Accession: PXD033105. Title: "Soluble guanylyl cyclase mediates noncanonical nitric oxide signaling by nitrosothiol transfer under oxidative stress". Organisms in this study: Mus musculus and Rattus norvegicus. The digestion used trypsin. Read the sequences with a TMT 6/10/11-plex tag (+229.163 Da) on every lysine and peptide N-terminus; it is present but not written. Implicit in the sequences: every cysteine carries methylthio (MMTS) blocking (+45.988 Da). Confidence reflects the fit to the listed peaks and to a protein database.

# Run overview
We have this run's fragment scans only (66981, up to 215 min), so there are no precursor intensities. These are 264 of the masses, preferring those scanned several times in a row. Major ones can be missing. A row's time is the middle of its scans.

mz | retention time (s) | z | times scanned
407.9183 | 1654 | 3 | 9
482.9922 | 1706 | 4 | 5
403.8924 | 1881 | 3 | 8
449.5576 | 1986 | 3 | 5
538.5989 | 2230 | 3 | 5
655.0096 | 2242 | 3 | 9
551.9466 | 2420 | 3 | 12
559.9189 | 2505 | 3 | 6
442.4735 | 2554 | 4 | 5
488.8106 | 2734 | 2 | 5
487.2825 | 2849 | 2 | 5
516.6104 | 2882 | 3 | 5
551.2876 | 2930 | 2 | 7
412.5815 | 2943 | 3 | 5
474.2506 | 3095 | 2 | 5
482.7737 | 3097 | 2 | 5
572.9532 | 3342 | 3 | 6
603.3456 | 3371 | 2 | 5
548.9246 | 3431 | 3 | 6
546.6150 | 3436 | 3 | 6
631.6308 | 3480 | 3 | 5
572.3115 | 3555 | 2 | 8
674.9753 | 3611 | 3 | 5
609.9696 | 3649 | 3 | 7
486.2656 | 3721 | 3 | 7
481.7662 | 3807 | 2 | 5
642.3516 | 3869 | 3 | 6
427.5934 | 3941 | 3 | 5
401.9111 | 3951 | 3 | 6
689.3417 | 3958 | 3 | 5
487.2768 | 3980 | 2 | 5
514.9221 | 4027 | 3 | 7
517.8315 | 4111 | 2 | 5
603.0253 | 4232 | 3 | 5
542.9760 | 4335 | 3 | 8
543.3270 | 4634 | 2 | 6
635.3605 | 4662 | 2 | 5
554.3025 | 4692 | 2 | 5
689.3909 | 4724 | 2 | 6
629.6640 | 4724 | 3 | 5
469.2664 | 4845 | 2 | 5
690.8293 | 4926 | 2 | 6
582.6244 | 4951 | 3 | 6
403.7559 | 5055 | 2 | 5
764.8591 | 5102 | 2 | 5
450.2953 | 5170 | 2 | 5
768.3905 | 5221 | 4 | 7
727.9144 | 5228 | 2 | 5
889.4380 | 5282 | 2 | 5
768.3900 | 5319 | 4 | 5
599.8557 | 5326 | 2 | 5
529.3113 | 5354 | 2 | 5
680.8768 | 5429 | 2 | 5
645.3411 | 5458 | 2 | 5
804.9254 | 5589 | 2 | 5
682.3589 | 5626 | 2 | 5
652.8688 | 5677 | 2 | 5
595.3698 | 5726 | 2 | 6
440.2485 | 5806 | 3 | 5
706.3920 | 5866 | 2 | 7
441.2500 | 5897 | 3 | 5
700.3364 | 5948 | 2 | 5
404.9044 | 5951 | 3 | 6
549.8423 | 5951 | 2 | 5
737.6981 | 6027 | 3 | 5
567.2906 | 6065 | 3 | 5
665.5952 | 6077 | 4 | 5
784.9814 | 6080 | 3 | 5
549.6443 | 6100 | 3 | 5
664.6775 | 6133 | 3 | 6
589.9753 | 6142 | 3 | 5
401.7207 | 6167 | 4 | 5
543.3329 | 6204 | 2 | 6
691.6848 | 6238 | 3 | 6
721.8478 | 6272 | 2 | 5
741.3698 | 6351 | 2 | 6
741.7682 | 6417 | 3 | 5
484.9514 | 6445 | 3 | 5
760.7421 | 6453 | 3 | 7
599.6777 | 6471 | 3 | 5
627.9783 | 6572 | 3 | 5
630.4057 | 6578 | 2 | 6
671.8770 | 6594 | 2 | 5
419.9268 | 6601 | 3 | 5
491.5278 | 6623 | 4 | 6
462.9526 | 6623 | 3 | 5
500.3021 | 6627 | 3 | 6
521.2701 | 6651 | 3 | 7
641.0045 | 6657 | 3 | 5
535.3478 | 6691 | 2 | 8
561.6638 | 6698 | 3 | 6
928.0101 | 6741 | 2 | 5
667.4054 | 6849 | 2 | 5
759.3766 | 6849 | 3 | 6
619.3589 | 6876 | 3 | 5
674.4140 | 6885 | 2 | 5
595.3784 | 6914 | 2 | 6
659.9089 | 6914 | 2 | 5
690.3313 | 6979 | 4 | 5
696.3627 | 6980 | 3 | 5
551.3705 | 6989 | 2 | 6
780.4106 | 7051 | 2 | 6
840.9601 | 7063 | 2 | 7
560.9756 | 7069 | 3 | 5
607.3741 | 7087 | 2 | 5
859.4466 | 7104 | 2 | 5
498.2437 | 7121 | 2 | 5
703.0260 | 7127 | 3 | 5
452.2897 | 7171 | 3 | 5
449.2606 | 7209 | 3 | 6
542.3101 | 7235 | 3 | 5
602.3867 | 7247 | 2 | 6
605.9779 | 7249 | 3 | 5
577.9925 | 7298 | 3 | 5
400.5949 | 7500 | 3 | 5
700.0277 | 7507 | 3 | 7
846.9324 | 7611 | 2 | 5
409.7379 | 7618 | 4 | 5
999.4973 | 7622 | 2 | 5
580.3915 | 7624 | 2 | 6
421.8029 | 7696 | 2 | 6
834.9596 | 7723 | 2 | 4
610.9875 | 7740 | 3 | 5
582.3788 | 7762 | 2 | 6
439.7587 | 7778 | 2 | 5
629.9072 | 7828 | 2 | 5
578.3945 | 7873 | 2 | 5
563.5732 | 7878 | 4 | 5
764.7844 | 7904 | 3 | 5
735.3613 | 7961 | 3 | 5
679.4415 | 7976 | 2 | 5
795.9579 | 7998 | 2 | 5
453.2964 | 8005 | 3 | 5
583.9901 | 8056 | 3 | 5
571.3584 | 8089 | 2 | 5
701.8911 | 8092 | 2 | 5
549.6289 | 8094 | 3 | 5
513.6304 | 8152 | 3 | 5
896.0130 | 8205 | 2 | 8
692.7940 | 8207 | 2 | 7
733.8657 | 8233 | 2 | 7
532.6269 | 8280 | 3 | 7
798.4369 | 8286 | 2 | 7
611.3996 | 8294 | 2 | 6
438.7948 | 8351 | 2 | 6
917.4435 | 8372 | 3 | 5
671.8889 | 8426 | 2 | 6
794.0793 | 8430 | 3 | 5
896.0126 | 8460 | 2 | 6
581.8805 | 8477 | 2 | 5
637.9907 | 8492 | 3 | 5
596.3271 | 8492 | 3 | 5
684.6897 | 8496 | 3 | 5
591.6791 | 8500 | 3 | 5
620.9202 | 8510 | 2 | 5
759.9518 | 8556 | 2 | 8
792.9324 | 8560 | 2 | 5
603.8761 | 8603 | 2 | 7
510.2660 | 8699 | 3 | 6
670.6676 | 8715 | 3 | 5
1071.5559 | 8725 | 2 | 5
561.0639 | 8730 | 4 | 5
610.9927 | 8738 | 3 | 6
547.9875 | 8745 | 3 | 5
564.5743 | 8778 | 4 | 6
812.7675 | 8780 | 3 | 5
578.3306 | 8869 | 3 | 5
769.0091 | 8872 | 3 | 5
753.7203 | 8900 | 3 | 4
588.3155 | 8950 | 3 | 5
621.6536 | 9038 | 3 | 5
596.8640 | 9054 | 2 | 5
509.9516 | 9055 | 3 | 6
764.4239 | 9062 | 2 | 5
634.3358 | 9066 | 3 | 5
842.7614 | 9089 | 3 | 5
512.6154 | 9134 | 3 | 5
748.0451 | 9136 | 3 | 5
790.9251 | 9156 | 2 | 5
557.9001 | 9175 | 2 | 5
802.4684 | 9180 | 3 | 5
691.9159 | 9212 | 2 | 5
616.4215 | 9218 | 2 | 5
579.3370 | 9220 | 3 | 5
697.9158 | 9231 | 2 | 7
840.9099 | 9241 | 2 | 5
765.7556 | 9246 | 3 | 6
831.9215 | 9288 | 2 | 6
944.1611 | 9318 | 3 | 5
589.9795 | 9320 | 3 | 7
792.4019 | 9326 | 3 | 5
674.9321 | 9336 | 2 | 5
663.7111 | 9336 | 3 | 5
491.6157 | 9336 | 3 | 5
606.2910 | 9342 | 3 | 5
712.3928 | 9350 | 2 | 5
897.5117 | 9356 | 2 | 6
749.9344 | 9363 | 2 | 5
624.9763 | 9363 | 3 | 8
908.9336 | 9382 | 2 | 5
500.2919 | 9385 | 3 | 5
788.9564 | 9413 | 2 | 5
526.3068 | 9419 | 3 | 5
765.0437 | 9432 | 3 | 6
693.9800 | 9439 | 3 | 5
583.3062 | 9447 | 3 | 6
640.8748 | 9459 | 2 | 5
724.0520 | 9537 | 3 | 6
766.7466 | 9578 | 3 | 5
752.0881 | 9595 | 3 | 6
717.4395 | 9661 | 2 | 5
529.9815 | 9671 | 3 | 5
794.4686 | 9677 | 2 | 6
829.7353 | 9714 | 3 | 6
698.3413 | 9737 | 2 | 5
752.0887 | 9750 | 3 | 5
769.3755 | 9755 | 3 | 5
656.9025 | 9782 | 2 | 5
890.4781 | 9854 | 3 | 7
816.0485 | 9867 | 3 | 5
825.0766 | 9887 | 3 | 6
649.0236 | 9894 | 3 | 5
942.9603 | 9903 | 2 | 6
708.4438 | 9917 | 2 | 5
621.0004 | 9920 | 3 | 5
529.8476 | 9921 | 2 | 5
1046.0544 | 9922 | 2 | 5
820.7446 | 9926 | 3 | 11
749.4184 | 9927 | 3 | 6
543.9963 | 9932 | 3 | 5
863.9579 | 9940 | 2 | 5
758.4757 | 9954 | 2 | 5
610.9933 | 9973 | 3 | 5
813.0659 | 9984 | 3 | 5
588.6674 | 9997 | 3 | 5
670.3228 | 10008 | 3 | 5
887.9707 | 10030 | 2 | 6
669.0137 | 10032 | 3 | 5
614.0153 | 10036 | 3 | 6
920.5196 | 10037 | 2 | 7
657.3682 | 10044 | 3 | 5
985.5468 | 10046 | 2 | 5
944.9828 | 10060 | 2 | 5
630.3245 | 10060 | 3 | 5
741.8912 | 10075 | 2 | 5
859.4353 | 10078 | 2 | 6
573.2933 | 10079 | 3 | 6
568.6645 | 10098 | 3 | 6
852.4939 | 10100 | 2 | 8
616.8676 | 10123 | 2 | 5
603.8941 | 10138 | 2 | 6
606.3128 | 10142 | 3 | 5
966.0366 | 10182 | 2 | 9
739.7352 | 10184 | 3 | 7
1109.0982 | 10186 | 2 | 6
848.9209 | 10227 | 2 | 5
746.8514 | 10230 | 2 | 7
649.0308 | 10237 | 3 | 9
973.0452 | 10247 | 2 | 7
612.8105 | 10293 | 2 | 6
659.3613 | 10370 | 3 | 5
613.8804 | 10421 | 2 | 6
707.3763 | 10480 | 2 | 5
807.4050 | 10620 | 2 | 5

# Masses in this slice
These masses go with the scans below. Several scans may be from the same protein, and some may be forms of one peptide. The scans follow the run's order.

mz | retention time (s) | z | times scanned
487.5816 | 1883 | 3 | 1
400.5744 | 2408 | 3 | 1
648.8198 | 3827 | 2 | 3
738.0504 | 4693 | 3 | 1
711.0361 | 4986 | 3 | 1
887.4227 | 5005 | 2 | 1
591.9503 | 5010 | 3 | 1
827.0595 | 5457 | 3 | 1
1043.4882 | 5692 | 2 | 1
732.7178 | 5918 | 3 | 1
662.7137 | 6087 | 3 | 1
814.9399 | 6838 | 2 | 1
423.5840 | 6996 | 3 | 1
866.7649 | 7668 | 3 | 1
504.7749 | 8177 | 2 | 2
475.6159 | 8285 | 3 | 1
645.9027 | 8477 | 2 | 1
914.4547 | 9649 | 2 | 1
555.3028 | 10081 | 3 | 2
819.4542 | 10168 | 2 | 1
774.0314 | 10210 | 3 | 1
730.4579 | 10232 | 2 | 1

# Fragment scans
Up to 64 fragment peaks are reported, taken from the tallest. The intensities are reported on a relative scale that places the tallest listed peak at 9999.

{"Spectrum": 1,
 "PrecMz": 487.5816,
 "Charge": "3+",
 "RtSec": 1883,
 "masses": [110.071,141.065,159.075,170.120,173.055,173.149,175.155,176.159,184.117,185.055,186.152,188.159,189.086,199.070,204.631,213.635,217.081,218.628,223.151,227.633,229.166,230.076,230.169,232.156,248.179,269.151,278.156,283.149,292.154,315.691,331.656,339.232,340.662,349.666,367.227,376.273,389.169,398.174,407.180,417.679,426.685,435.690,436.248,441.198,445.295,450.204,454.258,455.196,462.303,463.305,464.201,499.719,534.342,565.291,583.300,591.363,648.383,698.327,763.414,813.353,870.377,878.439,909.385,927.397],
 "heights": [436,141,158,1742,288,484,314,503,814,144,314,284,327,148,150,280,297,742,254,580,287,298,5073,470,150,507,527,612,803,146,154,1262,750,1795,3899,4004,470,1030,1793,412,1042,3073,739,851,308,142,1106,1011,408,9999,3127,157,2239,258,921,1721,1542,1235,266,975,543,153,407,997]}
Peptide: HSEDDGGASK [firm]
Protein: mRNA cap guanine-N(7) methyltransferase (Rnmt, Q5U2U7, Rattus norvegicus)
Marked peaks: 110.071: immonium H; 141.065: int(AS-H2O); 159.075: int(AS); 173.055: int(DG); 184.117: b1²⁺; 189.086: int(SE-CO); 199.070: int(SE-H2O); 217.081: int(SE); 218.628: b2-H2O²⁺; 223.151: y2-H2O²⁺; 227.633: b2²⁺; 230.076: int(DGG); 230.169: tag ion; 232.156: y2²⁺; 283.149: b3-H2O²⁺; 292.154: b3²⁺; 315.691: y5-H2O²⁺; 339.232: a1; 340.662: b4-H2O²⁺; 349.666: b4²⁺; 367.227: b1; 376.273: y1; 398.174: b5-H2O²⁺; 407.180: b5²⁺; 426.685: b6-H2O²⁺; 435.690: b6²⁺; 436.248: b2-H2O; 445.295: y2-H2O; 454.258: b2; 455.196: b7-H2O²⁺; 463.305: y2; 464.201: b7²⁺; 499.719: b8²⁺; 534.342: y3; 565.291: b3-H2O; 583.300: b3; 591.363: y4; 648.383: y5; 698.327: b4; 763.414: y6; 813.353: b5; 870.377: b6; 878.439: y7; 909.385: b7-H2O; 927.397: b7

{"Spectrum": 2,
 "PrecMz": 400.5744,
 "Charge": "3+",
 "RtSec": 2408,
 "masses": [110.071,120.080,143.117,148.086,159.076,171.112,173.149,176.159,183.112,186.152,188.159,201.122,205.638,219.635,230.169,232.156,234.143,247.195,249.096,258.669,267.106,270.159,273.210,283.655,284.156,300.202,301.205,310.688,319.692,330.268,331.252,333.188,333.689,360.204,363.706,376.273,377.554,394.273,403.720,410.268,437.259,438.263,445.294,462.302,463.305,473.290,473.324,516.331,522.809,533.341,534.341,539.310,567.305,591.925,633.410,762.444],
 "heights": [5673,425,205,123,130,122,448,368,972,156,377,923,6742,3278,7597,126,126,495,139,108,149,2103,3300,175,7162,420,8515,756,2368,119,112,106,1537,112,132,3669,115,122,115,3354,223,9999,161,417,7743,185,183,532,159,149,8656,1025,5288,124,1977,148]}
Peptide: AHEVASK [firm]
Protein: Dedicator of cytokinesis protein 1 (Dock1, Q8BUR4, Mus musculus) (or a close relative)
Marked peaks: 110.071: immonium H; 143.117: int(VA-CO); 159.076: int(AS); 171.112: int(VA); 219.635: b2²⁺; 230.169: tag ion; 232.156: y2²⁺; 249.096: int(HE-H2O); 258.669: y3-H2O²⁺; 267.106: int(HE); 273.210: a1; 284.156: b3²⁺; 301.205: b1; 333.689: b4²⁺; 360.204: b5-H2O²⁺; 376.273: y1; 403.720: b6-H2O²⁺; 410.268: a2; 438.263: b2; 445.294: y2-H2O; 463.305: y2; 516.331: y3-H2O; 534.341: y3; 539.310: a3; 567.305: b3; 633.410: y4; 762.444: y5

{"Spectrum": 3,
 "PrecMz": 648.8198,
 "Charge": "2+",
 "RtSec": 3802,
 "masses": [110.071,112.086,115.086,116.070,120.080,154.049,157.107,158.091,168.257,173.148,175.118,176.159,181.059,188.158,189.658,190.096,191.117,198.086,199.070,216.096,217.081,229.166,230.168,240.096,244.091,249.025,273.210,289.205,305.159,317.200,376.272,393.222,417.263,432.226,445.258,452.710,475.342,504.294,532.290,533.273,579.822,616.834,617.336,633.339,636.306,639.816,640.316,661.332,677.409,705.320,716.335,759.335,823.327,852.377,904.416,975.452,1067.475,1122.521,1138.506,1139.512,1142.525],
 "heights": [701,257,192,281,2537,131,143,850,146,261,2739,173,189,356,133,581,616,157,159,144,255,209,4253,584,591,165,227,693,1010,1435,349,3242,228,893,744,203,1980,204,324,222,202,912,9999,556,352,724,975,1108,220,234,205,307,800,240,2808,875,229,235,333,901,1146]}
Peptide: SQSEQDAFR [firm]
Protein: Homer protein homolog 1 (Homer1, Q9Z214, Rattus norvegicus)
Marked peaks: 112.086: immonium R-NH3; 120.080: immonium F; 157.107: y1-H2O; 158.091: y1-NH3; 175.118: y1; 198.086: int(QS-H2O); 199.070: int(SE-H2O); 216.096: int(QS); 217.081: int(SE); 230.168: tag ion; 244.091: int(QD); 289.205: a1; 305.159: y2-NH3; 317.200: b1; 393.222: y3; 417.263: a2; 445.258: b2; 504.294: a3; 532.290: b3; 633.339: a4; 636.306: y5; 639.816: precursor-H2O²⁺; 640.316: precursor-H2O²⁺ isotope; 661.332: b4; 852.377: y7; 904.416: b6; 975.452: b7; 1122.521: b8

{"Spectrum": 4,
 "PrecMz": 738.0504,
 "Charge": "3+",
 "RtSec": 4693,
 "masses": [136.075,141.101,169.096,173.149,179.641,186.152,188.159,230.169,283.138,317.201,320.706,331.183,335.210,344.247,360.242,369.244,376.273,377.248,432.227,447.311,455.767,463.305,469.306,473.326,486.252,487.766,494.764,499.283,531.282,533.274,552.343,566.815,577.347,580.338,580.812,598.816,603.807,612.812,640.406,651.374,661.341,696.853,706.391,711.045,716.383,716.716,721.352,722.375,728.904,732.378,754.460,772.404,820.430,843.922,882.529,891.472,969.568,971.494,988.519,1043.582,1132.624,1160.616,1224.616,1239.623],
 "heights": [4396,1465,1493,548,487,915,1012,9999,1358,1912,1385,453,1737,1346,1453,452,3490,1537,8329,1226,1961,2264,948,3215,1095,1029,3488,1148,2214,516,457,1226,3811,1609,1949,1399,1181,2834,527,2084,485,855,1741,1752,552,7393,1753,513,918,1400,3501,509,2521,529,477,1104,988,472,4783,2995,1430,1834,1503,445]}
Peptide: RM(+15.99)QALESYPANENSK [firm]
Protein: mRNA cap guanine-N(7) methyltransferase (Rnmt, Q5U2U7, Rattus norvegicus)
Marked peaks: 136.075: immonium Y; 230.169: tag ion; 283.138: int(PAN); 331.183: b3²⁺; 376.273: y1; 463.305: y2; 469.306: b2-CH4SO; 486.252: y7-NH3²⁺; 487.766: b6²⁺; 494.764: y7²⁺; 531.282: b7²⁺; 577.347: y3; 603.807: b8-H2O²⁺; 612.812: b8²⁺; 661.341: b9²⁺; 696.853: b10²⁺; 706.391: y4; 716.716: precursor-CH4SO³⁺; 732.378: precursor-NH3³⁺; 820.430: y5; 891.472: y6; 971.494: y7-NH3; 988.519: y7; 1160.616: b8-CH4SO; 1224.616: b8

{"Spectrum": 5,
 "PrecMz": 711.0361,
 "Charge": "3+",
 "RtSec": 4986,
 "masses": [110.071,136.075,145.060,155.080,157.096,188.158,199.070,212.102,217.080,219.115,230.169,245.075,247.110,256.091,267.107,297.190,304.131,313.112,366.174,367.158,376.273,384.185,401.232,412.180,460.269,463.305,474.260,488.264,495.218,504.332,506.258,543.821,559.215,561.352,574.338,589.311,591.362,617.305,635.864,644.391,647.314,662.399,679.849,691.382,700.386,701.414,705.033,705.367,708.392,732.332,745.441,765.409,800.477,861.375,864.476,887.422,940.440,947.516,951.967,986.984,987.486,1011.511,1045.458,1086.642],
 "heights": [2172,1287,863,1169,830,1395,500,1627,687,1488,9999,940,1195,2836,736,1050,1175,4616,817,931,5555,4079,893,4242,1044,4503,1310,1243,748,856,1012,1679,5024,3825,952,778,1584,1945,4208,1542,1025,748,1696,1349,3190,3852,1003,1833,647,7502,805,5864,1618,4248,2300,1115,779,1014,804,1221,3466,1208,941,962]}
Peptide: GGGSEDEPSPGGLTERK [good]
Protein: mRNA cap guanine-N(7) methyltransferase (Rnmt, Q5U2U7, Rattus norvegicus)
Marked peaks: 212.102: int(PGG); 230.169: tag ion; 376.273: y1; 401.232: b3; 460.269: a4; 488.264: b4; 543.821: y8²⁺; 589.311: a5; 617.305: b5; 635.864: y10²⁺; 644.391: y3-NH3; 691.382: y11-H2O²⁺; 700.386: y11²⁺; 705.033: precursor-H2O³⁺; 705.367: precursor-H2O³⁺ isotope; 732.332: b6; 745.441: y4-NH3; 861.375: b7; 1045.458: b9; 1086.642: y8

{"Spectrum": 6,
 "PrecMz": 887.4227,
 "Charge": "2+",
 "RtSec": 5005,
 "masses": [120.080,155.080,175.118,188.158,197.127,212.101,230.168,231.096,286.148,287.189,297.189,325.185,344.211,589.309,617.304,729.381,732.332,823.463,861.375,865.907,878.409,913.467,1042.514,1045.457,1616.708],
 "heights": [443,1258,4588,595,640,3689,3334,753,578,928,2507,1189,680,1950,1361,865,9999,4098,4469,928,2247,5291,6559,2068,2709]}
Against scan 5, this peptide measures about 357.26 Da lighter. Shared peaks include scan 5's b5, b6, b7 and b9. Shifted by that mass: scan 5's y8 to 729.381 (y7 here).
Peptide: GGGSEDEPSPGGLTER [good]
Protein: mRNA cap guanine-N(7) methyltransferase (Rnmt, Q5U2U7, Rattus norvegicus)
Marked peaks: 155.080: int(PG); 175.118: y1; 212.101: int(PGG); 230.168: tag ion; 231.096: int(TE); 286.148: y2-H2O; 287.189: b1; 325.185: int(PGGL); 344.211: b2; 589.309: a5; 617.304: b5; 729.381: y7; 732.332: b6; 861.375: b7; 878.409: precursor-H2O²⁺; 913.467: y9; 1042.514: y10; 1045.457: b9

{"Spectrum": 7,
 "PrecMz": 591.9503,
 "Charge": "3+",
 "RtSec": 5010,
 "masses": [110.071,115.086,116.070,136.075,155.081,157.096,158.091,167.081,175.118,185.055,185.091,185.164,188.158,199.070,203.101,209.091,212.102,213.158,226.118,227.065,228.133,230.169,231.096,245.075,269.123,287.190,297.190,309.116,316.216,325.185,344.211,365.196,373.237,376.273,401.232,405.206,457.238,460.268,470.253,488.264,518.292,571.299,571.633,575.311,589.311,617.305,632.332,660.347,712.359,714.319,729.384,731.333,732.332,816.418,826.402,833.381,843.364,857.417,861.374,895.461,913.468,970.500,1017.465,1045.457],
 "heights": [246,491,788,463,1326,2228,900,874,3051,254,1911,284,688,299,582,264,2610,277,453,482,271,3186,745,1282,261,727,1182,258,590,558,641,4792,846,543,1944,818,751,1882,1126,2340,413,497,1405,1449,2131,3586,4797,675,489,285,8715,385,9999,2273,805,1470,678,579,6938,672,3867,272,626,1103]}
The same neutral mass as scan 6, at another charge and at about the same time. Recurring here: that scan's b2, b5, b6, b7, b9, y1, y7 and y9.
Peptide: GGGSEDEPSPGGLTER [firm]
Protein: mRNA cap guanine-N(7) methyltransferase (Rnmt, Q5U2U7, Rattus norvegicus)
Marked peaks: 155.081: int(PG); 157.096: int(PS-CO); 158.091: y1-NH3; 167.081: int(PS-H2O); 175.118: y1; 185.091: int(PS); 203.101: int(TE-CO); 212.102: int(PGG); 227.065: int(ED-H2O); 228.133: int(GGL); 230.169: tag ion; 231.096: int(TE); 245.075: int(ED); 287.190: b1; 316.216: a2; 325.185: int(PGGL); 344.211: b2; 365.196: y7²⁺; 373.237: a3; 401.232: b3; 405.206: y3; 457.238: y9²⁺; 460.268: a4; 470.253: b4-H2O; 488.264: b4; 518.292: y4; 575.311: y5; 589.311: a5; 617.305: b5; 632.332: y6; 712.359: y7-NH3; 714.319: b6-H2O; 729.384: y7; 732.332: b6; 816.418: y8; 833.381: a7; 843.364: b7-H2O; 861.374: b7; 895.461: y9-H2O; 913.468: y9; 1017.465: a9; 1045.457: b9

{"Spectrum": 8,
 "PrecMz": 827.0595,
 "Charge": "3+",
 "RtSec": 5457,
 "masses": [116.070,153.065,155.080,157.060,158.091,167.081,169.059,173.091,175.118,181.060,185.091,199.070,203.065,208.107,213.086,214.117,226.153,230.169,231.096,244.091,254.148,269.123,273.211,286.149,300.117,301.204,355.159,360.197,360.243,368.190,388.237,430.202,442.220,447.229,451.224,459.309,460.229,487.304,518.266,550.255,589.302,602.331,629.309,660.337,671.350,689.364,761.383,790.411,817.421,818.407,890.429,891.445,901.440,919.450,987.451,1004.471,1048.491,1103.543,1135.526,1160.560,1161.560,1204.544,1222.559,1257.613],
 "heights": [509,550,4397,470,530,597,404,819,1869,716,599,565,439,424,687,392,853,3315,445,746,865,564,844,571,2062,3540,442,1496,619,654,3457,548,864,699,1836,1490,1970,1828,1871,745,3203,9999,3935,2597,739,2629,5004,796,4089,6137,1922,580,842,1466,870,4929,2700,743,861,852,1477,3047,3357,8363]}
Peptide: ASVDSETESSPGVNETAAASGQR [firm]
Protein: mRNA cap guanine-N(7) methyltransferase (Rnmt, Q5U2U7, Rattus norvegicus)
Marked peaks: 155.080: int(PG); 158.091: y1-NH3; 167.081: int(SP-H2O); 173.091: int(TA); 175.118: y1; 185.091: int(SP); 203.065: int(DS); 213.086: int(ET-H2O); 214.117: int(VN); 230.169: tag ion; 231.096: int(ET); 244.091: int(NE); 254.148: int(PGV); 273.211: a1; 286.149: y2-NH3; 301.204: b1; 360.197: y3; 360.243: a2; 368.190: int(PGVN); 388.237: b2; 430.202: y4-NH3; 447.229: y4; 459.309: a3; 487.304: b3; 518.266: y5; 589.302: y6; 602.331: b4; 629.309: y13²⁺; 660.337: y7; 671.350: b5-H2O; 689.364: b5; 761.383: y8; 790.411: a6; 818.407: b6; 890.429: y9; 901.440: b7-H2O; 919.450: b7; 987.451: y10-NH3; 1004.471: y10; 1048.491: b8; 1103.543: y11; 1135.526: b9; 1160.560: y12; 1204.544: b10-H2O; 1222.559: b10; 1257.613: y13

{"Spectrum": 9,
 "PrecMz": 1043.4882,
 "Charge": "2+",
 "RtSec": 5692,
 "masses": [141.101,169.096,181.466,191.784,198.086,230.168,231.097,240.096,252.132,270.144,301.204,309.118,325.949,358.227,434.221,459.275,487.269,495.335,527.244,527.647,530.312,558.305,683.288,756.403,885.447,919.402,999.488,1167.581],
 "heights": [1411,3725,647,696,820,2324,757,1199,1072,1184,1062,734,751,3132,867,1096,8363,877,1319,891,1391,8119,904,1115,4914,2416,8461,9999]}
Peptide: AGEAPTENPAPATEQSSAE [good]
Protein: Y-box-binding protein 3 (Ybx3, Q62764, Rattus norvegicus)
Marked peaks: 141.101: int(AP-CO); 169.096: int(AP); 230.168: tag ion; 231.097: int(TE); 252.132: int(APT-H2O); 270.144: int(APT); 301.204: b1; 358.227: b2; 459.275: a3; 487.269: b3; 527.244: int(PATEQ); 530.312: a4; 558.305: b4; 756.403: b6; 885.447: b7; 919.402: y9; 999.488: b8; 1167.581: b10

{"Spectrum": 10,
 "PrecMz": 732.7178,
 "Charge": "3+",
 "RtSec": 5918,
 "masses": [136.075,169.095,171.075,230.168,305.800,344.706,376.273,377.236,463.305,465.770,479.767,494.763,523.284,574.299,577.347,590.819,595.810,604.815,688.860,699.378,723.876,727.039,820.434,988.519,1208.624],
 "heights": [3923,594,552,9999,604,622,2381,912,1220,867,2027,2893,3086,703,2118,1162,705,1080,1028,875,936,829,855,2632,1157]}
Compared with scan 4, the neutral mass is about 16.00 Da lighter. Shared peaks include scan 4's y1, y2, y3, y5, y7 and y7²⁺. Moved by the same mass, divided by the ion's charge: scan 4's b6²⁺ to 479.767, b7²⁺ to 523.284, b8 to 1208.624, b8²⁺ to 604.815, b10²⁺ to 688.860.
Peptide: RMQALESYPANENSK [firm]
Protein: mRNA cap guanine-N(7) methyltransferase (Rnmt, Q5U2U7, Rattus norvegicus)
Marked peaks: 136.075: immonium Y; 169.095: int(PA); 230.168: tag ion; 376.273: y1; 463.305: y2; 479.767: b6²⁺; 494.763: y7²⁺; 523.284: b7²⁺; 577.347: y3; 595.810: b8-H2O²⁺; 604.815: b8²⁺; 688.860: b10²⁺; 699.378: b4-NH3; 727.039: precursor-NH3³⁺; 820.434: y5; 988.519: y7; 1208.624: b8

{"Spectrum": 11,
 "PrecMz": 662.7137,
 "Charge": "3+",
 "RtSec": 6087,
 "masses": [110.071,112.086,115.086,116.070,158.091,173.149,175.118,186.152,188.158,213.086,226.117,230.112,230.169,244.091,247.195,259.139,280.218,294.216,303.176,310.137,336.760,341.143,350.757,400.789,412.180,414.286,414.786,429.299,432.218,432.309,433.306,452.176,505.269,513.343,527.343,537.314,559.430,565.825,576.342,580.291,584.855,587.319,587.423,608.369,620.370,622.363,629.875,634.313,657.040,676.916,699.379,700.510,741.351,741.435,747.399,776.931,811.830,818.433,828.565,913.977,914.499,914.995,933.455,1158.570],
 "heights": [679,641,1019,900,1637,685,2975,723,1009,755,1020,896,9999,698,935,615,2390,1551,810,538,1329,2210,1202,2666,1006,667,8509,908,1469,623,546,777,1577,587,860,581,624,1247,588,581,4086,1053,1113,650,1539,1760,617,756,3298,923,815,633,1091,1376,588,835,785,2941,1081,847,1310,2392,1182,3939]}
Peptide: KLQPQDALETQTR [firm]
Protein: mRNA cap guanine-N(7) methyltransferase (Rnmt, Q5U2U7, Rattus norvegicus)
Marked peaks: 112.086: immonium R-NH3; 158.091: y1-NH3; 175.118: y1; 226.117: int(QP); 230.112: int(TQ); 230.169: tag ion; 244.091: int(QD); 259.139: y2-NH3; 294.216: b1²⁺; 341.143: int(PQD); 350.757: b2²⁺; 412.180: int(PQDA); 414.786: b3²⁺; 505.269: y4; 527.343: b5²⁺; 559.430: a1; 576.342: b6-NH3²⁺; 584.855: b6²⁺; 587.423: b1; 620.370: b7²⁺; 634.313: y5; 657.040: precursor-NH3³⁺; 676.916: b8²⁺; 700.510: b2; 741.435: b9²⁺; 747.399: y6; 818.433: y7; 828.565: b3; 933.455: y8; 1158.570: y10

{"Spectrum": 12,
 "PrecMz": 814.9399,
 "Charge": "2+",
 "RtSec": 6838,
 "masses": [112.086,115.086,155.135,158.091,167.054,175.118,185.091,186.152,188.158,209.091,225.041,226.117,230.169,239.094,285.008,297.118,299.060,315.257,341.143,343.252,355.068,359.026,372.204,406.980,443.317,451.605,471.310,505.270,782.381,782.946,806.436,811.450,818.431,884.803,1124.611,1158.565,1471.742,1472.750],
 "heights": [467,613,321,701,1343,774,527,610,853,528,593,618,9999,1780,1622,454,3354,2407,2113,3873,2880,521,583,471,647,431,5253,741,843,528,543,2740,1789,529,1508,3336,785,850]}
Compared with scan 11, the neutral mass is about 357.25 Da lighter. Recurring here: scan 11's y1, y4, y7 and y10. Shifted by that mass: scan 11's b2 to 343.252 (b1 here), b3 to 471.310 (b2 here).
Peptide: LQPQDALETQTR [good]
Protein: mRNA cap guanine-N(7) methyltransferase (Rnmt, Q5U2U7, Rattus norvegicus)
Marked peaks: 112.086: immonium R-NH3; 158.091: y1-NH3; 175.118: y1; 226.117: int(QP); 230.169: tag ion; 315.257: a1; 341.143: int(PQD); 343.252: b1; 443.317: a2; 471.310: b2; 505.270: y4; 811.450: b5; 818.431: y7; 1124.611: b8; 1158.565: y10

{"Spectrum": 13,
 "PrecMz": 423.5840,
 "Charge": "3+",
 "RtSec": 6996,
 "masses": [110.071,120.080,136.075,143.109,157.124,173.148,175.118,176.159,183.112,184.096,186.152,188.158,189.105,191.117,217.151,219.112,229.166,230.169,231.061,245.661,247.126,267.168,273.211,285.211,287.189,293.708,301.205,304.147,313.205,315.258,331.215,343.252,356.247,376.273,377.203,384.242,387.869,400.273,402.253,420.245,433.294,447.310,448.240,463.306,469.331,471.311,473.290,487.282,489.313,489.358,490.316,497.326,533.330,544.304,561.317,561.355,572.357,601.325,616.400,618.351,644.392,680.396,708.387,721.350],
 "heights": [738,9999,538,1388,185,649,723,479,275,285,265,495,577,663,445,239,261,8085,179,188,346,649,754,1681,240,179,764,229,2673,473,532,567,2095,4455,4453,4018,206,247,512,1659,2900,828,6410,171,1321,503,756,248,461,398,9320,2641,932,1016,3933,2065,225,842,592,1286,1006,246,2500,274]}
Peptide: M(+15.99)ALFAGGK [firm]
Protein: Transmembrane p24 trafficking protein 4 (Tmed4, G3V6N2, Rattus norvegicus)
Marked peaks: 120.080: immonium F; 191.117: int(FA-CO); 217.151: y2²⁺; 219.112: int(FA); 230.169: tag ion; 245.661: y3²⁺; 376.273: y1; 377.203: b1; 384.242: b2-CH4SO; 402.253: precursor-CH4SO³⁺; 420.245: a2; 433.294: y2; 448.240: b2; 473.290: y3-NH3; 490.316: y3; 497.326: b3-CH4SO; 533.330: a3; 561.355: y4; 644.392: b4-CH4SO; 680.396: a4; 708.387: b4

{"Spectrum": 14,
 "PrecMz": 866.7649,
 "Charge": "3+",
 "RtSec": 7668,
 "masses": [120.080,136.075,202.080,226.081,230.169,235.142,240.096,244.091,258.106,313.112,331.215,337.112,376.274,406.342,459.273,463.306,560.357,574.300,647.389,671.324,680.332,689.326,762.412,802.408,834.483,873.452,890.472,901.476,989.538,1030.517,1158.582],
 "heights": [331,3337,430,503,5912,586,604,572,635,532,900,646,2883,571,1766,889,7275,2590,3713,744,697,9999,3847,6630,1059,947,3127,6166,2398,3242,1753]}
Peptide: TQDDLVEQNSSYVQDSPSK [firm]
Protein: mRNA cap guanine-N(7) methyltransferase (Rnmt, Q5U2U7, Rattus norvegicus)
Marked peaks: 136.075: immonium Y; 202.080: int(NS); 230.169: tag ion; 240.096: int(EQ-H2O); 244.091: int(QD); 258.106: int(EQ); 331.215: b1; 376.274: y1; 459.273: b2; 463.306: y2; 560.357: y3; 574.300: b3; 647.389: y4; 689.326: b4; 762.412: y5; 802.408: b5; 873.452: y6-NH3; 890.472: y6; 901.476: b6; 989.538: y7; 1030.517: b7; 1158.582: b8

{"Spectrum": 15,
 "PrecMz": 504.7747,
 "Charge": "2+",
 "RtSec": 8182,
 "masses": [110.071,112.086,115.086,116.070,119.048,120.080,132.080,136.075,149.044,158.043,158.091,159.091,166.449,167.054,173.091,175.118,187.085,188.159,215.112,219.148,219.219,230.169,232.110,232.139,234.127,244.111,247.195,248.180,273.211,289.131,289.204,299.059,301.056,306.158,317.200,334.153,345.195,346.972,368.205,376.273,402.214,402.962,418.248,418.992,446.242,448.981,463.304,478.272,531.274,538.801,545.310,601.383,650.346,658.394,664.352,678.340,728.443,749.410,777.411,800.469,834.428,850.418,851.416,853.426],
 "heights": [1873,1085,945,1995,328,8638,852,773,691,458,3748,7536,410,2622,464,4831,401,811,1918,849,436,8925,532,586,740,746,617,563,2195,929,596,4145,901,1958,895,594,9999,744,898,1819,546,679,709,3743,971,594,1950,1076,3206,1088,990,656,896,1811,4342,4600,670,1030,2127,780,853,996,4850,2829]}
Peptide: no peptide assigned

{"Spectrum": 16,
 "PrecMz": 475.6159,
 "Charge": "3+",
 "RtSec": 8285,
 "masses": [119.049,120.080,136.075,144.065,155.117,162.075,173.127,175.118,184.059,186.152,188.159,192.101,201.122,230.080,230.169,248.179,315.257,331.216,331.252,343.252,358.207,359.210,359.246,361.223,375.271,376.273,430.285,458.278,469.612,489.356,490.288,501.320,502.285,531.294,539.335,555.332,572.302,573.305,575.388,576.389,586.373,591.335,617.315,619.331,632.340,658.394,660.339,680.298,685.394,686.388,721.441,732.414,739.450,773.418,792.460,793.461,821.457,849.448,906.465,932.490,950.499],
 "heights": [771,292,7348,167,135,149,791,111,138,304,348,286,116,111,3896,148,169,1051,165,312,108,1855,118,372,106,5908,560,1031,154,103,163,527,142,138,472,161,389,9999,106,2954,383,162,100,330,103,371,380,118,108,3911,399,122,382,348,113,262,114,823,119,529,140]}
Peptide: EVDIYTVK [firm]
Protein: Protein arginine N-methyltransferase 1 (Prmt1, Q63009, Rattus norvegicus) (or a close relative)
Marked peaks: 136.075: immonium Y; 173.127: int(TV-CO); 201.122: int(TV); 230.169: tag ion; 331.216: a1; 359.210: b1; 359.246: y1-NH3; 361.223: y4-H2O²⁺; 376.273: y1; 430.285: a2; 458.278: b2; 469.612: precursor-H2O³⁺; 573.305: b3; 576.389: y3; 658.394: a4; 686.388: b4; 721.441: y4-H2O; 739.450: y4; 821.457: a5; 849.448: b5; 932.490: b6-H2O; 950.499: b6

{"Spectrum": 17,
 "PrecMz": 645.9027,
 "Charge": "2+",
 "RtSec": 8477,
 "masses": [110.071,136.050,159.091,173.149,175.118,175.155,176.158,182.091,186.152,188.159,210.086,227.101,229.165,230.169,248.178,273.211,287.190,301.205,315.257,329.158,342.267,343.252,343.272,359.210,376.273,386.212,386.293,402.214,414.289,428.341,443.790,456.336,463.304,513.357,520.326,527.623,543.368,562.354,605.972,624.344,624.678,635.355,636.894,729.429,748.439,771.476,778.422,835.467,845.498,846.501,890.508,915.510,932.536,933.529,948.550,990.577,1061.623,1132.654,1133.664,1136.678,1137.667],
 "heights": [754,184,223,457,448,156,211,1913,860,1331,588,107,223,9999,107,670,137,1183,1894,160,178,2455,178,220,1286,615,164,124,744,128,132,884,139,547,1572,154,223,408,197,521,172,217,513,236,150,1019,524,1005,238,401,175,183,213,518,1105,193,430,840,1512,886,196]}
Peptide: IISLDGSK [firm]
Protein: Homer protein homolog 1 (Homer1, Q9Z214, Rattus norvegicus)
Marked peaks: 230.169: tag ion; 315.257: a1; 343.252: b1; 376.273: y1; 428.341: a2; 456.336: b2; 463.304: y2; 520.326: y3; 543.368: b3; 635.355: y4; 636.894: precursor-H2O²⁺; 748.439: y5; 771.476: b5; 835.467: y6; 948.550: y7

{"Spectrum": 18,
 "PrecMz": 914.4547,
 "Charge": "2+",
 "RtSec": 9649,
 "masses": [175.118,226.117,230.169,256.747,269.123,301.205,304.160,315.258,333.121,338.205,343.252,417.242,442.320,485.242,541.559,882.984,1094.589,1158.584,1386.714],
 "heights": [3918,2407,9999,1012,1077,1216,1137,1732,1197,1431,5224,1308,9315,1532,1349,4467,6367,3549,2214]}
Peptide: no reliable match

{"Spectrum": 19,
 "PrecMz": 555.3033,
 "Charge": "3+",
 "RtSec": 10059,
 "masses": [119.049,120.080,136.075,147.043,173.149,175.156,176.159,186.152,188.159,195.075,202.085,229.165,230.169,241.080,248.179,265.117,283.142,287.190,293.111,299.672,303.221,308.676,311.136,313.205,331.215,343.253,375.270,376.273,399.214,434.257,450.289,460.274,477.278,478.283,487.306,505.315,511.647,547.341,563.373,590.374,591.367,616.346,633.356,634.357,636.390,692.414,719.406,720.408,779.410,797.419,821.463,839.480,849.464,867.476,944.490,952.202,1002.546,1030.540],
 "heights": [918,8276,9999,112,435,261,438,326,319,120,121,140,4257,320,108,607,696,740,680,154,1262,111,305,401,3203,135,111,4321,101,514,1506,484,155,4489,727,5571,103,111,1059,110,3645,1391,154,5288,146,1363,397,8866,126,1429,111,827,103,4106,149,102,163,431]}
Peptide: TFLEFYEEK [firm]
Protein: mRNA cap guanine-N(7) methyltransferase (Rnmt, Q5U2U7, Rattus norvegicus)
Marked peaks: 120.080: immonium F; 136.075: immonium Y; 230.169: tag ion; 265.117: int(YE-CO); 283.142: int(FY-CO); 293.111: int(YE); 303.221: a1; 308.676: y3-H2O²⁺; 311.136: int(FY); 331.215: b1; 376.273: y1; 399.214: y4²⁺; 450.289: a2; 460.274: b2-H2O; 478.283: b2; 487.306: y2-H2O; 505.315: y2; 563.373: a3; 591.367: b3; 616.346: y3-H2O; 634.357: y3; 692.414: a4; 720.408: b4; 779.410: y4-H2O; 797.419: y4; 839.480: a5; 849.464: b5-H2O; 867.476: b5; 944.490: y5; 1002.546: a6; 1030.540: b6

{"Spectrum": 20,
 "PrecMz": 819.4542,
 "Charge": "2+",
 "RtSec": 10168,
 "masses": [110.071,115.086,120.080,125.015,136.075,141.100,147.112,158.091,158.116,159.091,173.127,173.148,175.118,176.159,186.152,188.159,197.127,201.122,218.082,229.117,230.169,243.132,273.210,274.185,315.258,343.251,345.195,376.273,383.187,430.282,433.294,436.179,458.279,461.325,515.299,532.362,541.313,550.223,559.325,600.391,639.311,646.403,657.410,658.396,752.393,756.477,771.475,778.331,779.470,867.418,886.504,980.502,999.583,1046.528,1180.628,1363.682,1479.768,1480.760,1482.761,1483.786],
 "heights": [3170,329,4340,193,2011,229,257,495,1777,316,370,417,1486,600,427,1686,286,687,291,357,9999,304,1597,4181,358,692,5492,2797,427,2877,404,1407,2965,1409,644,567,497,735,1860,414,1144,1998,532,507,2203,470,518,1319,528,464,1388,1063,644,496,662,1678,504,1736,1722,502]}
Peptide: DITVLDLGCGK [firm]
Protein: mRNA cap guanine-N(7) methyltransferase (Rnmt, Q5U2U7, Rattus norvegicus)
Marked peaks: 230.169: tag ion; 345.195: b1; 376.273: y1; 430.282: a2; 433.294: y2; 458.279: b2; 541.313: b3-H2O; 559.325: b3; 639.311: y4; 658.396: b4; 752.393: y5; 771.475: b5; 867.418: y6; 886.504: b6; 980.502: y7; 999.583: b7; 1180.628: y9

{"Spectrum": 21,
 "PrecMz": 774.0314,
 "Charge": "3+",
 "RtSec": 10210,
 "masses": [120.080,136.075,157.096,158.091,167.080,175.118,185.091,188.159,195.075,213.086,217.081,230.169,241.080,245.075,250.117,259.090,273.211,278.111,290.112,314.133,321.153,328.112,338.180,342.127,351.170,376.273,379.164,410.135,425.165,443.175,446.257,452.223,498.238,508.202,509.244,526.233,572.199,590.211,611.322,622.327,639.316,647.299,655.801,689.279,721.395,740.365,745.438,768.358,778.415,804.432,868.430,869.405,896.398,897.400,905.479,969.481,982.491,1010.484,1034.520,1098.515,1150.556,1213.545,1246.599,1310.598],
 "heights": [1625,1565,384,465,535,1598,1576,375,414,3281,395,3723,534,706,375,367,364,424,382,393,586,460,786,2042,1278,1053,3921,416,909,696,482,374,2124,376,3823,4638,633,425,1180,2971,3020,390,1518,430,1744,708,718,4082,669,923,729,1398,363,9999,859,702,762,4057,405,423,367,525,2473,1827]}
Peptide: CFIEEIPDETM(+15.99)VIGNYR [firm]
Protein: Transmembrane p24 trafficking protein 4 (Tmed4, G3V6N2, Rattus norvegicus) (or a close relative)
Marked peaks: 120.080: immonium F; 136.075: immonium Y; 158.091: y1-NH3; 175.118: y1; 185.091: int(PD-CO); 213.086: int(PD); 217.081: int(DE-CO); 230.169: tag ion; 241.080: int(EE-H2O); 245.075: int(DE); 250.117: int(NY-CO); 259.090: int(EE); 278.111: int(NY); 321.153: y2-NH3; 338.180: y2; 342.127: int(PDE); 351.170: a1; 379.164: b1; 443.175: int(PDET); 452.223: y3; 498.238: a2; 509.244: y4; 526.233: b2; 590.211: int(PDETM(+15.99)); 611.322: a3; 622.327: y5; 639.316: b3; 655.801: y11²⁺; 689.279: int(PDETM(+15.99)V); 721.395: y6; 740.365: a4; 768.358: b4; 804.432: y7-CH4SO; 868.430: y7; 869.405: a5; 897.400: b5; 905.479: y8-CH4SO; 969.481: y8; 982.491: a6; 1010.484: b6; 1034.520: y9-CH4SO; 1098.515: y9; 1213.545: y10; 1246.599: y11-CH4SO; 1310.598: y11

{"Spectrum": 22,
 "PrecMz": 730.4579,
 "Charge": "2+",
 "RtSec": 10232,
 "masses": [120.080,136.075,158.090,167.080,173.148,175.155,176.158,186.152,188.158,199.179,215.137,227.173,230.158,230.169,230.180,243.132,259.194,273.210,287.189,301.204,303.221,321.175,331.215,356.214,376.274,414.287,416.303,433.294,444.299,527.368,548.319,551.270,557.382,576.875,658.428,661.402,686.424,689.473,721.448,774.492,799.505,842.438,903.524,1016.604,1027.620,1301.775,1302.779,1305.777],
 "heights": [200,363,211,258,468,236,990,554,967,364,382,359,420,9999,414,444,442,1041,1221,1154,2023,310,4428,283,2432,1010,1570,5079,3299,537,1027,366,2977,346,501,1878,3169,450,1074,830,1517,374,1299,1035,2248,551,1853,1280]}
Peptide: TLLEILDGK [firm]
Protein: Homer protein homolog 1 (Homer1, Q9Z214, Rattus norvegicus)
Marked peaks: 199.179: int(LL-CO); 215.137: int(LE-CO); 227.173: int(LL); 230.169: tag ion; 243.132: int(LE); 303.221: a1; 331.215: b1; 356.214: int(LLE); 376.274: y1; 416.303: a2; 433.294: y2; 444.299: b2; 548.319: y3; 557.382: b3; 658.428: a4; 661.402: y4; 686.424: b4; 721.448: precursor-H2O²⁺; 774.492: y5; 799.505: b5; 903.524: y6; 1016.604: y7; 1027.620: b7

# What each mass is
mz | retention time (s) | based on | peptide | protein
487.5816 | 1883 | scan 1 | HSEDDGGASK | Rnmt
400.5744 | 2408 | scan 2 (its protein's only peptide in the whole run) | AHEVASK | Dock1 (or a close relative) (rests on one peptide)
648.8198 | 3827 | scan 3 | SQSEQDAFR | Homer1
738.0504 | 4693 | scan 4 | RM(+15.99)QALESYPANENSK | Rnmt
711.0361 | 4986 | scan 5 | GGGSEDEPSPGGLTERK | Rnmt
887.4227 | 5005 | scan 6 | GGGSEDEPSPGGLTER | Rnmt
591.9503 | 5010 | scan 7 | GGGSEDEPSPGGLTER | Rnmt
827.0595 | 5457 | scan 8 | ASVDSETESSPGVNETAAASGQR | Rnmt
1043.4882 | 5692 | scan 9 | AGEAPTENPAPATEQSSAE | Ybx3
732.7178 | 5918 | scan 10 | RMQALESYPANENSK | Rnmt
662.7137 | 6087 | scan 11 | KLQPQDALETQTR | Rnmt
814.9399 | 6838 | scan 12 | LQPQDALETQTR | Rnmt
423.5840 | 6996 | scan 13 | M(+15.99)ALFAGGK | Tmed4
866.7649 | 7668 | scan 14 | TQDDLVEQNSSYVQDSPSK | Rnmt
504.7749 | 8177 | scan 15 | unknown | -
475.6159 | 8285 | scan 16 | EVDIYTVK | Prmt1 (or a close relative)
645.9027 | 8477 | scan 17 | IISLDGSK | Homer1
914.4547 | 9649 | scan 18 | unknown | -
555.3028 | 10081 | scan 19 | TFLEFYEEK | Rnmt
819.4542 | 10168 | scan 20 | DITVLDLGCGK | Rnmt
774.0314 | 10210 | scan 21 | CFIEEIPDETM(+15.99)VIGNYR | Tmed4 (or a close relative)
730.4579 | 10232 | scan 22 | TLLEILDGK | Homer1

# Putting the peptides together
- Scans 1, 4, 5, 6, 7, 8, 10, 11, 12, 14, 19 and 20: 10 peptides of mRNA cap guanine-N(7) methyltransferase (Rnmt, Q5U2U7, Rattus norvegicus). These scans cover residues 7-29, 43-61, 75-84, 91-107, 109-121, 183-193, 379-387 and 399-413 of its 461 residues.
- Scans 3, 17 and 22: 3 peptides of Homer protein homolog 1 (Homer1, Q9Z214, Rattus norvegicus). These scans cover residues 47-54, 327-335 and 340-348 of its 366 residues.
- Scans 13 and 21: 2 peptides of Transmembrane p24 trafficking protein 4 (Tmed4, G3V6N2, Rattus norvegicus). These scans cover residues 41-57 and 121-128 of its 223 residues. 1 of the peptides could also come from a close relative.